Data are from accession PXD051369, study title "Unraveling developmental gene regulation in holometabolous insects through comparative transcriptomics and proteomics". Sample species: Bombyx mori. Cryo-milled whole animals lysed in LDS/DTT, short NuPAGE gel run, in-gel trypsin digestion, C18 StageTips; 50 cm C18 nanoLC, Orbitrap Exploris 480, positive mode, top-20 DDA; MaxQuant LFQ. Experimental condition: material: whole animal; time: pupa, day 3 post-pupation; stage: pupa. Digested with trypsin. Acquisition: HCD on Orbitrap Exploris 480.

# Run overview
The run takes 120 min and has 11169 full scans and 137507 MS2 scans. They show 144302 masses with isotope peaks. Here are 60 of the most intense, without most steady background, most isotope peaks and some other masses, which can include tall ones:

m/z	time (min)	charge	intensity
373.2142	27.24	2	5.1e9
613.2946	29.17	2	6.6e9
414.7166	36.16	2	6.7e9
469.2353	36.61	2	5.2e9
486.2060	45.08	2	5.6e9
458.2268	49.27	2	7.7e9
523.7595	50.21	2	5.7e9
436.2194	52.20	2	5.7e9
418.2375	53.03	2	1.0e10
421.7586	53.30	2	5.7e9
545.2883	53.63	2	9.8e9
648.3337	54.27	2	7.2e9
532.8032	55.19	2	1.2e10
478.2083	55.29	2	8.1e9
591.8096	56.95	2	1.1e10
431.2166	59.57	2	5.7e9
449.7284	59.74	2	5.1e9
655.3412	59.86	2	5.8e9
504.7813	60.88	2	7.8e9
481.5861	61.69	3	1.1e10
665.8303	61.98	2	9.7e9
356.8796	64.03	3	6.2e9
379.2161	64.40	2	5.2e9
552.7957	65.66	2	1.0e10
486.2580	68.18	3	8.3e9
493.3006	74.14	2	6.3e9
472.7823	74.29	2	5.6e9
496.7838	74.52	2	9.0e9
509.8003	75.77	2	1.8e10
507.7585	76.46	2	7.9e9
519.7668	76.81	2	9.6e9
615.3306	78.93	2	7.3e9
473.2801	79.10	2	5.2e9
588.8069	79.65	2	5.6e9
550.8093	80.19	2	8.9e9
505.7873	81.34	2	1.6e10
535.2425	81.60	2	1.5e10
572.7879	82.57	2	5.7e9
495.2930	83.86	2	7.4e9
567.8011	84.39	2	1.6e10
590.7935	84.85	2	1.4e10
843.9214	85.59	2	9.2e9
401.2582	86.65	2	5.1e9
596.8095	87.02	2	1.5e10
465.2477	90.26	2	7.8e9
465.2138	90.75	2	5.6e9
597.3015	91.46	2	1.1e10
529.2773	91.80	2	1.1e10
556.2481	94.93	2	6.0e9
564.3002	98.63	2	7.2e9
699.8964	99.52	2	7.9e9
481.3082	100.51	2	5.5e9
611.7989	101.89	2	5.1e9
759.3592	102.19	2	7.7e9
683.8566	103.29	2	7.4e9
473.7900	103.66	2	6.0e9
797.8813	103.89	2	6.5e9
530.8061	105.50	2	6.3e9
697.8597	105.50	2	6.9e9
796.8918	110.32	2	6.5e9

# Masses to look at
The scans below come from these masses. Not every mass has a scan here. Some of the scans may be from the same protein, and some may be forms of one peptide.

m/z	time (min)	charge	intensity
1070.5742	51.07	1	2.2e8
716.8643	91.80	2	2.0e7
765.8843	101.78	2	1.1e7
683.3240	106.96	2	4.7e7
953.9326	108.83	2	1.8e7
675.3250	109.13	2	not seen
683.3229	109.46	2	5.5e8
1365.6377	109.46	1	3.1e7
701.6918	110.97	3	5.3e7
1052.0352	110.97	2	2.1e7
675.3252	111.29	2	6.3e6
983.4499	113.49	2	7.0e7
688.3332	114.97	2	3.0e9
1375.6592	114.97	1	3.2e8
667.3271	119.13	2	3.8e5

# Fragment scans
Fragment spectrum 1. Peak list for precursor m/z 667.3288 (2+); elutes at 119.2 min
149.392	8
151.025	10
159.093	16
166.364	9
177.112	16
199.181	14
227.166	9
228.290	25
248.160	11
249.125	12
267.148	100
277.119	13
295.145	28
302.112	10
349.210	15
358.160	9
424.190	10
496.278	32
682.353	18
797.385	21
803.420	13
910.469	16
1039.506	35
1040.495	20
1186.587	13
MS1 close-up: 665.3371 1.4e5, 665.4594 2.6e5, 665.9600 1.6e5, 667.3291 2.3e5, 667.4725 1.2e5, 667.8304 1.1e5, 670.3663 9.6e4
Peptide call: FFELDWFTTK, 99%
Source protein: Sex-specific storage-protein 2 (SP2, P20613)
Annotation:
149.392	8	unknown
151.025	10	unknown
159.093	16	imm W
166.364	9	unknown
177.112	16	unknown
199.181	14	unknown
227.166	9	unknown
228.290	25	unknown
248.160	11	y2
249.125	12	internal FT
267.148	100	a2
277.119	13	internal FE
295.145	28	b2
302.112	10	internal DW
349.210	15	y3
358.160	9	internal ELD
424.190	10	b3
496.278	32	y4
682.353	18	y5
797.385	21	y6
803.420	13	unknown
910.469	16	y7
1039.506	35	y8
1040.495	20	unknown
1186.587	13	y9

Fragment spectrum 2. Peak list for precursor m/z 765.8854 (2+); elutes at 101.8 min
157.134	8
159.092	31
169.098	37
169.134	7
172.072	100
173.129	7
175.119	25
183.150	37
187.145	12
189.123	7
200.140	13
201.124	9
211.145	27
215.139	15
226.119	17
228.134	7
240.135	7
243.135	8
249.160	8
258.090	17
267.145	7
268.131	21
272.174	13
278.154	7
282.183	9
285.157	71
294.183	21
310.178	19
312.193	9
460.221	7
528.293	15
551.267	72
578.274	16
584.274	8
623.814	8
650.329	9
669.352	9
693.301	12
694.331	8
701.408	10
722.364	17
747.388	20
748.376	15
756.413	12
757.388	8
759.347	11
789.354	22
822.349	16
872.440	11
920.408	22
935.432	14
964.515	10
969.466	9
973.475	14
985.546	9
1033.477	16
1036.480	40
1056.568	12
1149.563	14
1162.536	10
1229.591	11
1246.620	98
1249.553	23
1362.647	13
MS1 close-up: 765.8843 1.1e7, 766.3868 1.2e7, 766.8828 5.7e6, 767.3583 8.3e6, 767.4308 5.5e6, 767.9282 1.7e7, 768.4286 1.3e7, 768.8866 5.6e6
Peptide call: NGIPLTLEDNWMK, 99%
Source protein: Sex-specific storage-protein 2 (SP2, P20613)
Annotation:
157.134	8	unknown
159.092	31	imm W
169.098	37	unknown
169.134	7	unknown
172.072	100	b2
173.129	7	unknown
175.119	25	unknown
183.150	37	unknown
187.145	12	unknown
189.123	7	unknown
200.140	13	unknown
201.124	9	unknown
211.145	27	unknown
215.139	15	unknown
226.119	17	unknown
228.134	7	unknown
240.135	7	unknown
243.135	8	unknown
249.160	8	unknown
258.090	17	unknown
267.145	7	b3-18
268.131	21	b3-17
272.174	13	unknown
278.154	7	y2
282.183	9	unknown
285.157	71	b3
294.183	21	internal PLT-18
310.178	19	unknown
312.193	9	internal PLT
460.221	7	unknown
528.293	15	unknown
551.267	72	unknown
578.274	16	y4
584.274	8	unknown
623.814	8	y10^2
650.329	9	unknown
669.352	9	internal PLTLED
693.301	12	y5
694.331	8	unknown
701.408	10	unknown
722.364	17	unknown
747.388	20	unknown
748.376	15	unknown
756.413	12	unknown
757.388	8	unknown
759.347	11	unknown
789.354	22	unknown
822.349	16	y6
872.440	11	unknown
920.408	22	unknown
935.432	14	y7
964.515	10	unknown
969.466	9	unknown
973.475	14	unknown
985.546	9	unknown
1033.477	16	unknown
1036.480	40	y8
1056.568	12	unknown
1149.563	14	y9
1162.536	10	unknown
1229.591	11	y10-17
1246.620	98	y10
1249.553	23	unknown
1362.647	13	unknown

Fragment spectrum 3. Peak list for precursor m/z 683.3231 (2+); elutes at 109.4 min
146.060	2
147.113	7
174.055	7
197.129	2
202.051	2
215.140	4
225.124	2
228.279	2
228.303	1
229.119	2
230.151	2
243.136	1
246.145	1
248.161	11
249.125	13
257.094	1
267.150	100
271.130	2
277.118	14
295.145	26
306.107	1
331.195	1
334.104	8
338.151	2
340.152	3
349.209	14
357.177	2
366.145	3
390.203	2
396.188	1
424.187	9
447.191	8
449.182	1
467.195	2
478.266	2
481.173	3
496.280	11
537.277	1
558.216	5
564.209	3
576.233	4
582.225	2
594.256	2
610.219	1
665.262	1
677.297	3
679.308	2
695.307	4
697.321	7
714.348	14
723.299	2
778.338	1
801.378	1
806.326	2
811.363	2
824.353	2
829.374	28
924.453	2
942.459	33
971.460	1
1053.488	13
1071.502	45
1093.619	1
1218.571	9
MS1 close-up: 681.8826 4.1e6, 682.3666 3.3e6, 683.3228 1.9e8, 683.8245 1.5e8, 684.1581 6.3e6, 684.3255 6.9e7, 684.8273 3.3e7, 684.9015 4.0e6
Against scan 1, this peptide measures about 31.99 Da heavier. The peaks in common include that scan's b2, b3, y2, y3 and y4. Shifted by that mass: scan 1's y5 to 714.348, y6 to 829.374, y7 to 942.459, y8 to 1071.502, y9 to 1218.571.
Peptide call: FFELDW[Dioxidation]FTTK, 90%
Source protein: Sex-specific storage-protein 2 (SP2, P20613)
Annotation:
146.060	2	unknown
147.113	7	y1
174.055	7	unknown
197.129	2	unknown
202.051	2	unknown
215.140	4	internal EL-28
225.124	2	internal EL-18
228.279	2	unknown
228.303	1	unknown
229.119	2	internal LD
230.151	2	y2-18
243.136	1	internal EL
246.145	1	unknown
248.161	11	y2
249.125	13	internal FT
257.094	1	unknown
267.150	100	a2
271.130	2	unknown
277.118	14	internal FE
295.145	26	b2
306.107	1	internal DW[Dioxidation]-28
331.195	1	y3-18
334.104	8	internal DW[Dioxidation]
338.151	2	internal W[Dioxidation]F-28
340.152	3	unknown
349.209	14	y3
357.177	2	unknown
366.145	3	internal W[Dioxidation]F
390.203	2	internal FEL
396.188	1	a3
424.187	9	b3
447.191	8	internal LDW[Dioxidation]
449.182	1	internal W[Dioxidation]FT-18
467.195	2	internal W[Dioxidation]FT
478.266	2	y4-18
481.173	3	internal DW[Dioxidation]F
496.280	11	y4
537.277	1	b4
558.216	5	unknown
564.209	3	unknown
576.233	4	internal ELDW[Dioxidation]
582.225	2	internal DW[Dioxidation]FT
594.256	2	internal LDW[Dioxidation]F
610.219	1	unknown
665.262	1	unknown
677.297	3	unknown
679.308	2	unknown
695.307	4	unknown
697.321	7	y5-17
714.348	14	y5
723.299	2	unknown
778.338	1	unknown
801.378	1	unknown
806.326	2	unknown
811.363	2	y6-18
824.353	2	unknown
829.374	28	y6
924.453	2	y7-18
942.459	33	y7
971.460	1	unknown
1053.488	13	y8-18
1071.502	45	y8
1093.619	1	unknown
1218.571	9	y9

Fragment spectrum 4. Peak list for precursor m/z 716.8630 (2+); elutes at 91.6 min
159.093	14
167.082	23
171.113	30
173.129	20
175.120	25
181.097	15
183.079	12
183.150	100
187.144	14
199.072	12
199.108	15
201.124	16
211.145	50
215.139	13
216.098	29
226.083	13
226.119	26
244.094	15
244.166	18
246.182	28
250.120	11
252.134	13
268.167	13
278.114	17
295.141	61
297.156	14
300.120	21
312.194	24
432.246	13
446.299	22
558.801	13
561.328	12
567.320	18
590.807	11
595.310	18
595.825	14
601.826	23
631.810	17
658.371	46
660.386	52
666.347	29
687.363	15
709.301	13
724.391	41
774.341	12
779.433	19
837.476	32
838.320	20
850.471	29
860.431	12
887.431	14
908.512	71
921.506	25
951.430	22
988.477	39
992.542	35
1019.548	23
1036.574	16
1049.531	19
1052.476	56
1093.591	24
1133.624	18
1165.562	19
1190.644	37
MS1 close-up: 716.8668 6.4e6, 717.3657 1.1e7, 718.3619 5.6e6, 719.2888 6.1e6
Peptide call: GIPLTLEDNWM[Oxidation]K, 65%; alternatively GIPLTLEDNW[Oxidation]MK, 5%; alternatively another sequence or form, 30%
Positional isomers that this scan does not fully resolve.
Source protein: Sex-specific storage-protein 2 (SP2, P20613), if the peptide is right
Annotation (best match):
159.093	14	imm W
167.082	23	unknown
171.113	30	b2
173.129	20	unknown
175.120	25	unknown
181.097	15	unknown
183.079	12	unknown
183.150	100	unknown
187.144	14	unknown
199.072	12	unknown
199.108	15	unknown
201.124	16	unknown
211.145	50	unknown
215.139	13	unknown
216.098	29	unknown
226.083	13	unknown
226.119	26	unknown
244.094	15	unknown
244.166	18	unknown
246.182	28	unknown
250.120	11	unknown
252.134	13	unknown
268.167	13	b3
278.114	17	unknown
295.141	61	unknown
297.156	14	unknown
300.120	21	unknown
312.194	24	unknown
432.246	13	unknown
446.299	22	unknown
558.801	13	unknown
561.328	12	unknown
567.320	18	unknown
590.807	11	unknown
595.310	18	unknown
595.825	14	unknown
601.826	23	unknown
631.810	17	y10^2
658.371	46	unknown
660.386	52	unknown
666.347	29	unknown
687.363	15	unknown
709.301	13	y5
724.391	41	unknown
774.341	12	y6-64
779.433	19	unknown
837.476	32	unknown
838.320	20	unknown
850.471	29	unknown
860.431	12	unknown
887.431	14	y7-64
908.512	71	unknown
921.506	25	unknown
951.430	22	y7
988.477	39	y8-64
992.542	35	unknown
1019.548	23	unknown
1036.574	16	unknown
1049.531	19	unknown
1052.476	56	y8
1093.591	24	unknown
1133.624	18	unknown
1165.562	19	y9
1190.644	37	unknown

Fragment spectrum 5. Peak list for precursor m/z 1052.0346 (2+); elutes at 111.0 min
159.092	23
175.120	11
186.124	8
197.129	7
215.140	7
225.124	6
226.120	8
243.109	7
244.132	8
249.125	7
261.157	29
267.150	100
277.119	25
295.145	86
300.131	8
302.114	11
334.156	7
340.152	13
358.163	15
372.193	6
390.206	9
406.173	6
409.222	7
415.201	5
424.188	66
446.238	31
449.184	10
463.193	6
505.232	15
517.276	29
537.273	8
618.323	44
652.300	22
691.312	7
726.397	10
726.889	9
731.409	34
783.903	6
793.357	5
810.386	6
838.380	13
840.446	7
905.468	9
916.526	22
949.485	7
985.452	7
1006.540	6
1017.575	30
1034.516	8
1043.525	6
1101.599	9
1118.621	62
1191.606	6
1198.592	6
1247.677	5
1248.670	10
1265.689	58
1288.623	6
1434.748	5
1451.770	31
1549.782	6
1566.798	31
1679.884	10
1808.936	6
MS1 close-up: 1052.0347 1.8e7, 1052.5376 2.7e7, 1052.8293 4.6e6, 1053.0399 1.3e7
Compared with scan 1, the neutral mass is about 769.41 Da heavier. The peaks in common include that scan's b2 and b3. Moved by the same mass: scan 1's y2 to 1017.575 (y9 here), y3 to 1118.621 (y10 here), y4 to 1265.689 (y11 here), y5 to 1451.770 (y12 here), y6 to 1566.798 (y13 here).
Peptide call: FFELDWFTTK[Carbamidomethyl]LTAGQNK, 90%
Source protein: Sex-specific storage-protein 2 (SP2, P20613)
Annotation:
159.092	23	imm W
175.120	11	unknown
186.124	8	unknown
197.129	7	internal LT-18
215.140	7	internal LT
225.124	6	unknown
226.120	8	unknown
243.109	7	internal QN
244.132	8	y2-17
249.125	7	internal FT
261.157	29	y2
267.150	100	a2
277.119	25	internal FE
295.145	86	b2
300.131	8	internal GQN
302.114	11	internal DW
334.156	7	internal WF
340.152	13	internal ELD-18
358.163	15	internal ELD
372.193	6	y3-17
390.206	9	internal FEL
406.173	6	unknown
409.222	7	unknown
415.201	5	internal LDW
424.188	66	b3
446.238	31	y4
449.184	10	internal DWF
463.193	6	unknown
505.232	15	internal FELD
517.276	29	y5
537.273	8	b4
618.323	44	y6
652.300	22	b5
691.312	7	unknown
726.397	10	unknown
726.889	9	unknown
731.409	34	y7
783.903	6	y13^2
793.357	5	unknown
810.386	6	a6
838.380	13	b6
840.446	7	y14^2
905.468	9	unknown
916.526	22	y8
949.485	7	unknown
985.452	7	b7
1006.540	6	unknown
1017.575	30	y9
1034.516	8	unknown
1043.525	6	precursor-17^2
1101.599	9	y10-17
1118.621	62	y10
1191.606	6	unknown
1198.592	6	unknown
1247.677	5	y11-18
1248.670	10	y11-17
1265.689	58	y11
1288.623	6	unknown
1434.748	5	y12-17
1451.770	31	y12
1549.782	6	y13-17
1566.798	31	y13
1679.884	10	y14
1808.936	6	y15

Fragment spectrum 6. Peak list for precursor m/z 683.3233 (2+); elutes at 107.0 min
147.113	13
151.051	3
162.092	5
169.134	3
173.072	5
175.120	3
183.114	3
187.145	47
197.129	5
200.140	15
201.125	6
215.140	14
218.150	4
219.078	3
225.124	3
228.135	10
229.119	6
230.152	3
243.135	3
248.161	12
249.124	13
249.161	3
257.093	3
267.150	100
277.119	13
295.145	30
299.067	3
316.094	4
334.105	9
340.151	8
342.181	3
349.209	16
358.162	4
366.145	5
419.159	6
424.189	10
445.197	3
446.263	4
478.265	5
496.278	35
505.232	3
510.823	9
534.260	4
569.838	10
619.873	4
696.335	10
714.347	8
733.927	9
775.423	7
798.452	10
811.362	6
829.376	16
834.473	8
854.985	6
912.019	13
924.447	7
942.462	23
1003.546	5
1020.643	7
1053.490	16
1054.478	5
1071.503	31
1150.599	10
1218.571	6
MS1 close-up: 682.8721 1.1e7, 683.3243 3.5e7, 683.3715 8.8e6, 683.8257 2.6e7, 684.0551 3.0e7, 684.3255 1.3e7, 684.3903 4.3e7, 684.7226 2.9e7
The same precursor as scan 3, but 2 min earlier. The peaks in common include scan 3's y2, y3, y4, y5, y6, y7, y8 and y9.
Peptide call: FFELDW[Dioxidation]FTTK, 90%
Source protein: Sex-specific storage-protein 2 (SP2, P20613)
Annotation:
147.113	13	y1
151.051	3	unknown
162.092	5	unknown
169.134	3	unknown
173.072	5	unknown
175.120	3	unknown
183.114	3	unknown
187.145	47	unknown
197.129	5	unknown
200.140	15	unknown
201.125	6	internal LD-28
215.140	14	internal EL-28
218.150	4	unknown
219.078	3	unknown
225.124	3	internal EL-18
228.135	10	unknown
229.119	6	internal LD
230.152	3	y2-18
243.135	3	internal EL
248.161	12	y2
249.124	13	internal FT
249.161	3	unknown
257.093	3	unknown
267.150	100	a2
277.119	13	internal FE
295.145	30	b2
299.067	3	unknown
316.094	4	unknown
334.105	9	internal DW[Dioxidation]
340.151	8	internal ELD-18
342.181	3	unknown
349.209	16	y3
358.162	4	internal ELD
366.145	5	internal W[Dioxidation]F
419.159	6	unknown
424.189	10	b3
445.197	3	unknown
446.263	4	unknown
478.265	5	y4-18
496.278	35	y4
505.232	3	internal FELD
510.823	9	unknown
534.260	4	unknown
569.838	10	unknown
619.873	4	unknown
696.335	10	y5-18
714.347	8	y5
733.927	9	unknown
775.423	7	unknown
798.452	10	unknown
811.362	6	y6-18
829.376	16	y6
834.473	8	unknown
854.985	6	unknown
912.019	13	unknown
924.447	7	y7-18
942.462	23	y7
1003.546	5	unknown
1020.643	7	unknown
1053.490	16	y8-18
1054.478	5	y8-17
1071.503	31	y8
1150.599	10	unknown
1218.571	6	y9

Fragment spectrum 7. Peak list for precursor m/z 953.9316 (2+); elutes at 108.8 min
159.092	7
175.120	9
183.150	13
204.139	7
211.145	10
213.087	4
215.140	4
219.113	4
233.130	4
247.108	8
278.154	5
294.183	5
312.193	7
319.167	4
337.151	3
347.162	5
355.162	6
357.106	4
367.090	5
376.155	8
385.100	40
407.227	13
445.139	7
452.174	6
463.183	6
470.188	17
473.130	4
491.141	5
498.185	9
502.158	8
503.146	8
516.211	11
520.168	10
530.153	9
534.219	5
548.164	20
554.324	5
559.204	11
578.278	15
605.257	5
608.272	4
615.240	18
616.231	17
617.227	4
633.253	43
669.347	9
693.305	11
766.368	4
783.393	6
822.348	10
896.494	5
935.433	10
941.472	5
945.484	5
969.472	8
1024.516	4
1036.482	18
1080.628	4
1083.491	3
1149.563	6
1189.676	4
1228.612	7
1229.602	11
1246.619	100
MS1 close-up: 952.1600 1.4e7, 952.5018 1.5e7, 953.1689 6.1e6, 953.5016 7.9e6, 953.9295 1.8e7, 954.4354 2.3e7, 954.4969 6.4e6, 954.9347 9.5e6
Compared with scan 2, the neutral mass is about 376.09 Da heavier. Recurring here: scan 2's y2, y4, y5, y6, y7, y8, y9 and y10. Shifted by that mass: that scan's b2 to 548.164 (b5 here).
Peptide call: YDDN[Ammonia-loss]GIPLTLEDNWMK, 70%; alternatively another sequence or form, 30%
Source protein: Sex-specific storage-protein 2 (SP2, P20613), if the peptide is right
Annotation:
159.092	7	imm W
175.120	9	unknown
183.150	13	unknown
204.139	7	unknown
211.145	10	unknown
213.087	4	unknown
215.140	4	unknown
219.113	4	unknown
233.130	4	unknown
247.108	8	unknown
278.154	5	y2
294.183	5	internal PLT-18
312.193	7	internal PLT
319.167	4	unknown
337.151	3	unknown
347.162	5	unknown
355.162	6	unknown
357.106	4	unknown
367.090	5	unknown
376.155	8	unknown
385.100	40	internal DDN[Ammonia-loss]G
407.227	13	unknown
445.139	7	unknown
452.174	6	unknown
463.183	6	unknown
470.188	17	unknown
473.130	4	b4-18
491.141	5	b4
498.185	9	unknown
502.158	8	unknown
503.146	8	unknown
516.211	11	unknown
520.168	10	a5
530.153	9	b5-18
534.219	5	unknown
548.164	20	b5
554.324	5	internal PLTLE
559.204	11	unknown
578.278	15	y4
605.257	5	unknown
608.272	4	unknown
615.240	18	unknown
616.231	17	unknown
617.227	4	unknown
633.253	43	unknown
669.347	9	internal PLTLED
693.305	11	y5
766.368	4	unknown
783.393	6	unknown
822.348	10	y6
896.494	5	unknown
935.433	10	y7
941.472	5	unknown
945.484	5	unknown
969.472	8	unknown
1024.516	4	unknown
1036.482	18	y8
1080.628	4	unknown
1083.491	3	unknown
1149.563	6	y9
1189.676	4	unknown
1228.612	7	y10-18
1229.602	11	y10-17
1246.619	100	y10

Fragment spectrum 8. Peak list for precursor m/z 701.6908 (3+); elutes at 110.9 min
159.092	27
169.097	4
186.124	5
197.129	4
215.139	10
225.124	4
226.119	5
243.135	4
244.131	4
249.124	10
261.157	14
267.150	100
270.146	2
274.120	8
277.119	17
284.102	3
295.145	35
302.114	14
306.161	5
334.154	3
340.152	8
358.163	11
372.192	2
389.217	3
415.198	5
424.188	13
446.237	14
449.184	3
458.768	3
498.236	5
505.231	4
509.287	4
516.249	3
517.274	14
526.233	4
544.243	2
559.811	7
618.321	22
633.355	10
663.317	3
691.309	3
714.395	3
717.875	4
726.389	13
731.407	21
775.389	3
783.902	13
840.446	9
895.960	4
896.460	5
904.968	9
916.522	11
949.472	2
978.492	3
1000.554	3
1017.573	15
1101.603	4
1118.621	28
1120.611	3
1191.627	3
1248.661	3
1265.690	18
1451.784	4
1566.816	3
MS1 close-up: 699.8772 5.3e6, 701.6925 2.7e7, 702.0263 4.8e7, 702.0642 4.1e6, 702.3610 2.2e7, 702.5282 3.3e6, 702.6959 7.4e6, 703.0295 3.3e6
Same neutral mass as scan 5, at another charge and at about the same time. Shared peaks include scan 5's y7, y8, y9, y10, y11, y12, y13^2 and y14^2.
Peptide call: FFELDWFTTK[Carbamidomethyl]LTAGQNK, 90%
Source protein: Sex-specific storage-protein 2 (SP2, P20613)
Annotation:
159.092	27	imm W
169.097	4	unknown
186.124	5	unknown
197.129	4	internal LT-18
215.139	10	internal LT
225.124	4	internal EL-18
226.119	5	unknown
243.135	4	internal EL
244.131	4	y2-17
249.124	10	internal FT
261.157	14	y2
267.150	100	a2
270.146	2	unknown
274.120	8	internal DW-28
277.119	17	internal FE
284.102	3	unknown
295.145	35	b2
302.114	14	internal DW
306.161	5	internal WF-28
334.154	3	internal WF
340.152	8	internal ELD-18
358.163	11	internal ELD
372.192	2	y3-17
389.217	3	y3
415.198	5	internal LDW
424.188	13	b3
446.237	14	y4
449.184	3	internal DWF
458.768	3	y8^2
498.236	5	unknown
505.231	4	internal FELD
509.287	4	y9^2
516.249	3	unknown
517.274	14	y5
526.233	4	unknown
544.243	2	internal ELDW
559.811	7	y10^2
618.321	22	y6
633.355	10	y11^2
663.317	3	unknown
691.309	3	unknown
714.395	3	unknown
717.875	4	y12-17^2
726.389	13	y12^2
731.407	21	y7
775.389	3	y13-17^2
783.902	13	y13^2
840.446	9	y14^2
895.960	4	y15-18^2
896.460	5	y15-17^2
904.968	9	y15^2
916.522	11	y8
949.472	2	unknown
978.492	3	y16^2
1000.554	3	y9-17
1017.573	15	y9
1101.603	4	y10-17
1118.621	28	y10
1120.611	3	unknown
1191.627	3	unknown
1248.661	3	y11-17
1265.690	18	y11
1451.784	4	y12
1566.816	3	unknown

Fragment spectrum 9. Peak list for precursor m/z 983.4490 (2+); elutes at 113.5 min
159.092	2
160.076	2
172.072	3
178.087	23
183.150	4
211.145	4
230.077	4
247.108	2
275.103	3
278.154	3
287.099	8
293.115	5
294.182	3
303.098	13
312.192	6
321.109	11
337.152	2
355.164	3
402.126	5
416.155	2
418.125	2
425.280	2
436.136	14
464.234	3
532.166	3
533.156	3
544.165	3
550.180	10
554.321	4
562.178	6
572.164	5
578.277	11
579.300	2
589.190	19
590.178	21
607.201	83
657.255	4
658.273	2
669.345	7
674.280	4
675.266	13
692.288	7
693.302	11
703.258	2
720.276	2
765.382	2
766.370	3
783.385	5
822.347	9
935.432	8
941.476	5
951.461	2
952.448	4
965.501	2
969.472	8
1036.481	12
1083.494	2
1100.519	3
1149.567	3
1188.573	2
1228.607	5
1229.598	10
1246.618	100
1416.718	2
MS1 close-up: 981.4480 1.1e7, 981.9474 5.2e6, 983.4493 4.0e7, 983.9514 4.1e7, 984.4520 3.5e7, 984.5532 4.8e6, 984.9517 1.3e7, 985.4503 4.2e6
Compared with scan 2, this peptide measures about 435.13 Da heavier. Recurring here: scan 2's y2, y4, y5, y6, y7, y8, y9 and y10. Moved by the same mass: scan 2's b2 to 607.201 (b5 here).
Peptide call: [Acetyl]-YDDNGIPLTLEDNWMK, 70%; alternatively another sequence or form, 30%
Source protein: Sex-specific storage-protein 2 (SP2, P20613), if the peptide is right
Annotation:
159.092	2	imm W
160.076	2	unknown
172.072	3	internal NG
178.087	23	a1
183.150	4	internal IP-28
211.145	4	internal IP
230.077	4	internal DN
247.108	2	unknown
275.103	3	unknown
278.154	3	y2
287.099	8	internal DNG
293.115	5	a2
294.182	3	internal PLT-18
303.098	13	b2-18
312.192	6	internal PLT
321.109	11	b2
337.152	2	unknown
355.164	3	unknown
402.126	5	internal DDNG
416.155	2	internal DNW
418.125	2	b3-18
425.280	2	internal IPLT
436.136	14	b3
464.234	3	y3
532.166	3	b4-18
533.156	3	b4-17
544.165	3	unknown
550.180	10	b4
554.321	4	internal PLTLE
562.178	6	unknown
572.164	5	unknown
578.277	11	y4
579.300	2	unknown
589.190	19	b5-18
590.178	21	b5-17
607.201	83	b5
657.255	4	unknown
658.273	2	unknown
669.345	7	internal PLTLED
674.280	4	unknown
675.266	13	unknown
692.288	7	unknown
693.302	11	y5
703.258	2	b6-17
720.276	2	unknown
765.382	2	unknown
766.370	3	unknown
783.385	5	unknown
822.347	9	y6
935.432	8	y7
941.476	5	unknown
951.461	2	unknown
952.448	4	unknown
965.501	2	unknown
969.472	8	unknown
1036.481	12	y8
1083.494	2	unknown
1100.519	3	unknown
1149.567	3	y9
1188.573	2	unknown
1228.607	5	y10-18
1229.598	10	y10-17
1246.618	100	y10
1416.718	2	y12

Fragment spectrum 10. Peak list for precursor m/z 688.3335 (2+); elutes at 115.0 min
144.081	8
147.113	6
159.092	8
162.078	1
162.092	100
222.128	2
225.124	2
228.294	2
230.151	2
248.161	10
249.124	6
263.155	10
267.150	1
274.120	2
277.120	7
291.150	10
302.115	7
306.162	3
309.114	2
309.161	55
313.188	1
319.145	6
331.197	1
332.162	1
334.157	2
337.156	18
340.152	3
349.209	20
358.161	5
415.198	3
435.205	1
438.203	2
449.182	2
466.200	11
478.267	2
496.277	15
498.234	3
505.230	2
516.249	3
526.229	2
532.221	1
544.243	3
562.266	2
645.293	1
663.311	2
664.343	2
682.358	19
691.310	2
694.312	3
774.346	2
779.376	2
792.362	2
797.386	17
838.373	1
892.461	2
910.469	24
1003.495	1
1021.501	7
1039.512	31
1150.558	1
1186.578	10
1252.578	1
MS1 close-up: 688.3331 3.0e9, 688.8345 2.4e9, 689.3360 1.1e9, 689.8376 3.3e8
Against scan 1, the neutral mass is about 42.01 Da heavier. Recurring here: scan 1's y2, y3, y4, y5, y6, y7, y8 and y9. Moved by the same mass: scan 1's b2 to 337.156, b3 to 466.200.
Peptide call: [Acetyl]-FFELDWFTTK, 85%; alternatively another sequence or form, 15%
Source protein: Sex-specific storage-protein 2 (SP2, P20613)
Annotation:
144.081	8	unknown
147.113	6	y1
159.092	8	imm W
162.078	1	unknown
162.092	100	a1
222.128	2	unknown
225.124	2	unknown
228.294	2	unknown
230.151	2	y2-18
248.161	10	y2
249.124	6	internal FT
263.155	10	unknown
267.150	1	unknown
274.120	2	internal DW-28
277.120	7	internal FE
291.150	10	unknown
302.115	7	internal DW
306.162	3	internal WF-28
309.114	2	unknown
309.161	55	a2
313.188	1	unknown
319.145	6	b2-18
331.197	1	y3-18
332.162	1	unknown
334.157	2	internal WF
337.156	18	b2
340.152	3	internal ELD-18
349.209	20	y3
358.161	5	internal ELD
415.198	3	internal LDW
435.205	1	internal WFT
438.203	2	a3
449.182	2	internal DWF
466.200	11	b3
478.267	2	y4-18
496.277	15	y4
498.234	3	unknown
505.230	2	internal FELD
516.249	3	unknown
526.229	2	unknown
532.221	1	unknown
544.243	3	internal ELDW
562.266	2	internal LDWF
645.293	1	unknown
663.311	2	unknown
664.343	2	y5-18
682.358	19	y5
691.310	2	unknown
694.312	3	b5
774.346	2	unknown
779.376	2	y6-18
792.362	2	unknown
797.386	17	y6
838.373	1	unknown
892.461	2	y7-18
910.469	24	y7
1003.495	1	unknown
1021.501	7	y8-18
1039.512	31	y8
1150.558	1	unknown
1186.578	10	y9
1252.578	1	unknown

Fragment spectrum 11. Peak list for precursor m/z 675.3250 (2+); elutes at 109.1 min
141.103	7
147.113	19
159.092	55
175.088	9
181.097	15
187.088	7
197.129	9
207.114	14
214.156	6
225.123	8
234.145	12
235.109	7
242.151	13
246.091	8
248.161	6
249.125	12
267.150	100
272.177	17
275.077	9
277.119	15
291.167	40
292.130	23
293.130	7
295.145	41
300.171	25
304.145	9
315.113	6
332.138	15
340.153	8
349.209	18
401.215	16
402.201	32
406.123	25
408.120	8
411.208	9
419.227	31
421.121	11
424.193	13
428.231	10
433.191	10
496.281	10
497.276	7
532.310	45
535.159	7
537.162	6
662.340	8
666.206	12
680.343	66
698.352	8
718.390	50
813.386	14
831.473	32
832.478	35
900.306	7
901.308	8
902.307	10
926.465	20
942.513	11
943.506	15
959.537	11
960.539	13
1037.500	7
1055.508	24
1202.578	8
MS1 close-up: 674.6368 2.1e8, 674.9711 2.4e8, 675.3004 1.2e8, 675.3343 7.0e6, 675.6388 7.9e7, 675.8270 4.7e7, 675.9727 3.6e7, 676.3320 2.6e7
Compared with scan 1, the neutral mass is about 15.99 Da heavier. The peaks in common include that scan's b2, b3, y2, y3 and y4. Shifted by that mass: that scan's y5 to 698.352, y6 to 813.386, y7 to 926.465, y8 to 1055.508, y9 to 1202.578.
Peptide call: FFELDW[Oxidation]FTTK, 90%
Source protein: Sex-specific storage-protein 2 (SP2, P20613)
Annotation:
141.103	7	unknown
147.113	19	y1
159.092	55	imm W
175.088	9	unknown
181.097	15	unknown
187.088	7	unknown
197.129	9	unknown
207.114	14	unknown
214.156	6	unknown
225.123	8	unknown
234.145	12	unknown
235.109	7	unknown
242.151	13	unknown
246.091	8	unknown
248.161	6	y2
249.125	12	unknown
267.150	100	a2
272.177	17	unknown
275.077	9	unknown
277.119	15	unknown
291.167	40	unknown
292.130	23	unknown
293.130	7	unknown
295.145	41	b2
300.171	25	unknown
304.145	9	unknown
315.113	6	unknown
332.138	15	unknown
340.153	8	unknown
349.209	18	y3
401.215	16	unknown
402.201	32	unknown
406.123	25	unknown
408.120	8	unknown
411.208	9	unknown
419.227	31	unknown
421.121	11	unknown
424.193	13	b3
428.231	10	unknown
433.191	10	unknown
496.281	10	y4
497.276	7	unknown
532.310	45	unknown
535.159	7	unknown
537.162	6	unknown
662.340	8	unknown
666.206	12	unknown
680.343	66	y5-18
698.352	8	y5
718.390	50	unknown
813.386	14	y6
831.473	32	unknown
832.478	35	unknown
900.306	7	unknown
901.308	8	unknown
902.307	10	unknown
926.465	20	y7
942.513	11	unknown
943.506	15	unknown
959.537	11	unknown
960.539	13	unknown
1037.500	7	y8-18
1055.508	24	y8
1202.578	8	y9

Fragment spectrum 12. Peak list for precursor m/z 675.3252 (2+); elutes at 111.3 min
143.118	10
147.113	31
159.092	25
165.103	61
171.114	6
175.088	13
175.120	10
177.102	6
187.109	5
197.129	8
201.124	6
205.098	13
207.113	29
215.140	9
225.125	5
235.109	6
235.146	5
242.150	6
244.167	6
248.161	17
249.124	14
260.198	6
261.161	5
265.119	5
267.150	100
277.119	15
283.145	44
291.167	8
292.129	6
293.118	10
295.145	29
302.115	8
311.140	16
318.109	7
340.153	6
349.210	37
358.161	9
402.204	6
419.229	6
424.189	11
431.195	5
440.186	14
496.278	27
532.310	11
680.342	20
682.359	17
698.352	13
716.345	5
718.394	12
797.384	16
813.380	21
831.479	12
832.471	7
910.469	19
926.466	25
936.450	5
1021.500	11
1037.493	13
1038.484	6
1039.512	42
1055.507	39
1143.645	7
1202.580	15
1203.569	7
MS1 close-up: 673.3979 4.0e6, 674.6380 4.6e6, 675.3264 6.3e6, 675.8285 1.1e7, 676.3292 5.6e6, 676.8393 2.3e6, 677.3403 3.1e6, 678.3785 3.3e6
Same precursor as scan 11, but 2 min later. Recurring here: scan 11's y2, y3, y4, y5, y6, y7, y8 and y9.
Peptide call: FFELDW[Oxidation]FTTK, 70%; alternatively another sequence or form, 30%
Source protein: Sex-specific storage-protein 2 (SP2, P20613), if the peptide is right
Annotation:
143.118	10	unknown
147.113	31	y1
159.092	25	imm W
165.103	61	unknown
171.114	6	unknown
175.088	13	unknown
175.120	10	unknown
177.102	6	unknown
187.109	5	unknown
197.129	8	unknown
201.124	6	unknown
205.098	13	unknown
207.113	29	unknown
215.140	9	unknown
225.125	5	unknown
235.109	6	unknown
235.146	5	unknown
242.150	6	unknown
244.167	6	unknown
248.161	17	y2
249.124	14	internal FT
260.198	6	unknown
261.161	5	unknown
265.119	5	unknown
267.150	100	a2
277.119	15	internal FE
283.145	44	unknown
291.167	8	unknown
292.129	6	unknown
293.118	10	unknown
295.145	29	b2
302.115	8	unknown
311.140	16	unknown
318.109	7	internal DW[Oxidation]
340.153	6	internal ELD-18
349.210	37	y3
358.161	9	internal ELD
402.204	6	unknown
419.229	6	unknown
424.189	11	b3
431.195	5	internal LDW[Oxidation]
440.186	14	unknown
496.278	27	y4
532.310	11	unknown
680.342	20	y5-18
682.359	17	unknown
698.352	13	y5
716.345	5	unknown
718.394	12	unknown
797.384	16	unknown
813.380	21	y6
831.479	12	unknown
832.471	7	unknown
910.469	19	unknown
926.466	25	y7
936.450	5	unknown
1021.500	11	unknown
1037.493	13	y8-18
1038.484	6	y8-17
1039.512	42	unknown
1055.507	39	y8
1143.645	7	unknown
1202.580	15	y9
1203.569	7	unknown

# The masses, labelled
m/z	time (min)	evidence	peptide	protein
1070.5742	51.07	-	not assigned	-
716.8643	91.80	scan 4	GIPLTLEDNWM[Oxidation]K (uncertain)	SP2, if the peptide is right
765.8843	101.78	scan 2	NGIPLTLEDNWMK	SP2
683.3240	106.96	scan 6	FFELDW[Dioxidation]FTTK	SP2
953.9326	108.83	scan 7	YDDN[Ammonia-loss]GIPLTLEDNWMK (uncertain)	SP2, if the peptide is right
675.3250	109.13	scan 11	FFELDW[Oxidation]FTTK	SP2
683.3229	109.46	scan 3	FFELDW[Dioxidation]FTTK	SP2
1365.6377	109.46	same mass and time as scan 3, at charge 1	FFELDW[Dioxidation]FTTK	SP2
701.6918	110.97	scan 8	FFELDWFTTK[Carbamidomethyl]LTAGQNK	SP2
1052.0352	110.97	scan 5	FFELDWFTTK[Carbamidomethyl]LTAGQNK	SP2
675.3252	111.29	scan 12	FFELDW[Oxidation]FTTK (uncertain)	SP2, if the peptide is right
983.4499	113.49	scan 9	[Acetyl]-YDDNGIPLTLEDNWMK (uncertain)	SP2, if the peptide is right
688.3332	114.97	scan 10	[Acetyl]-FFELDWFTTK	SP2
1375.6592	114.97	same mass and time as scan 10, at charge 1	[Acetyl]-FFELDWFTTK	SP2
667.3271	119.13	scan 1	FFELDWFTTK	SP2

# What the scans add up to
- Scans 1, 2, 3, 5, 6, 8, 10 and 11: 3 peptides of Sex-specific storage-protein 2 (SP2, P20613). These scans cover residues 536-565 of its 704 residues. Scans 4, 7, 9 and 12 may belong here too.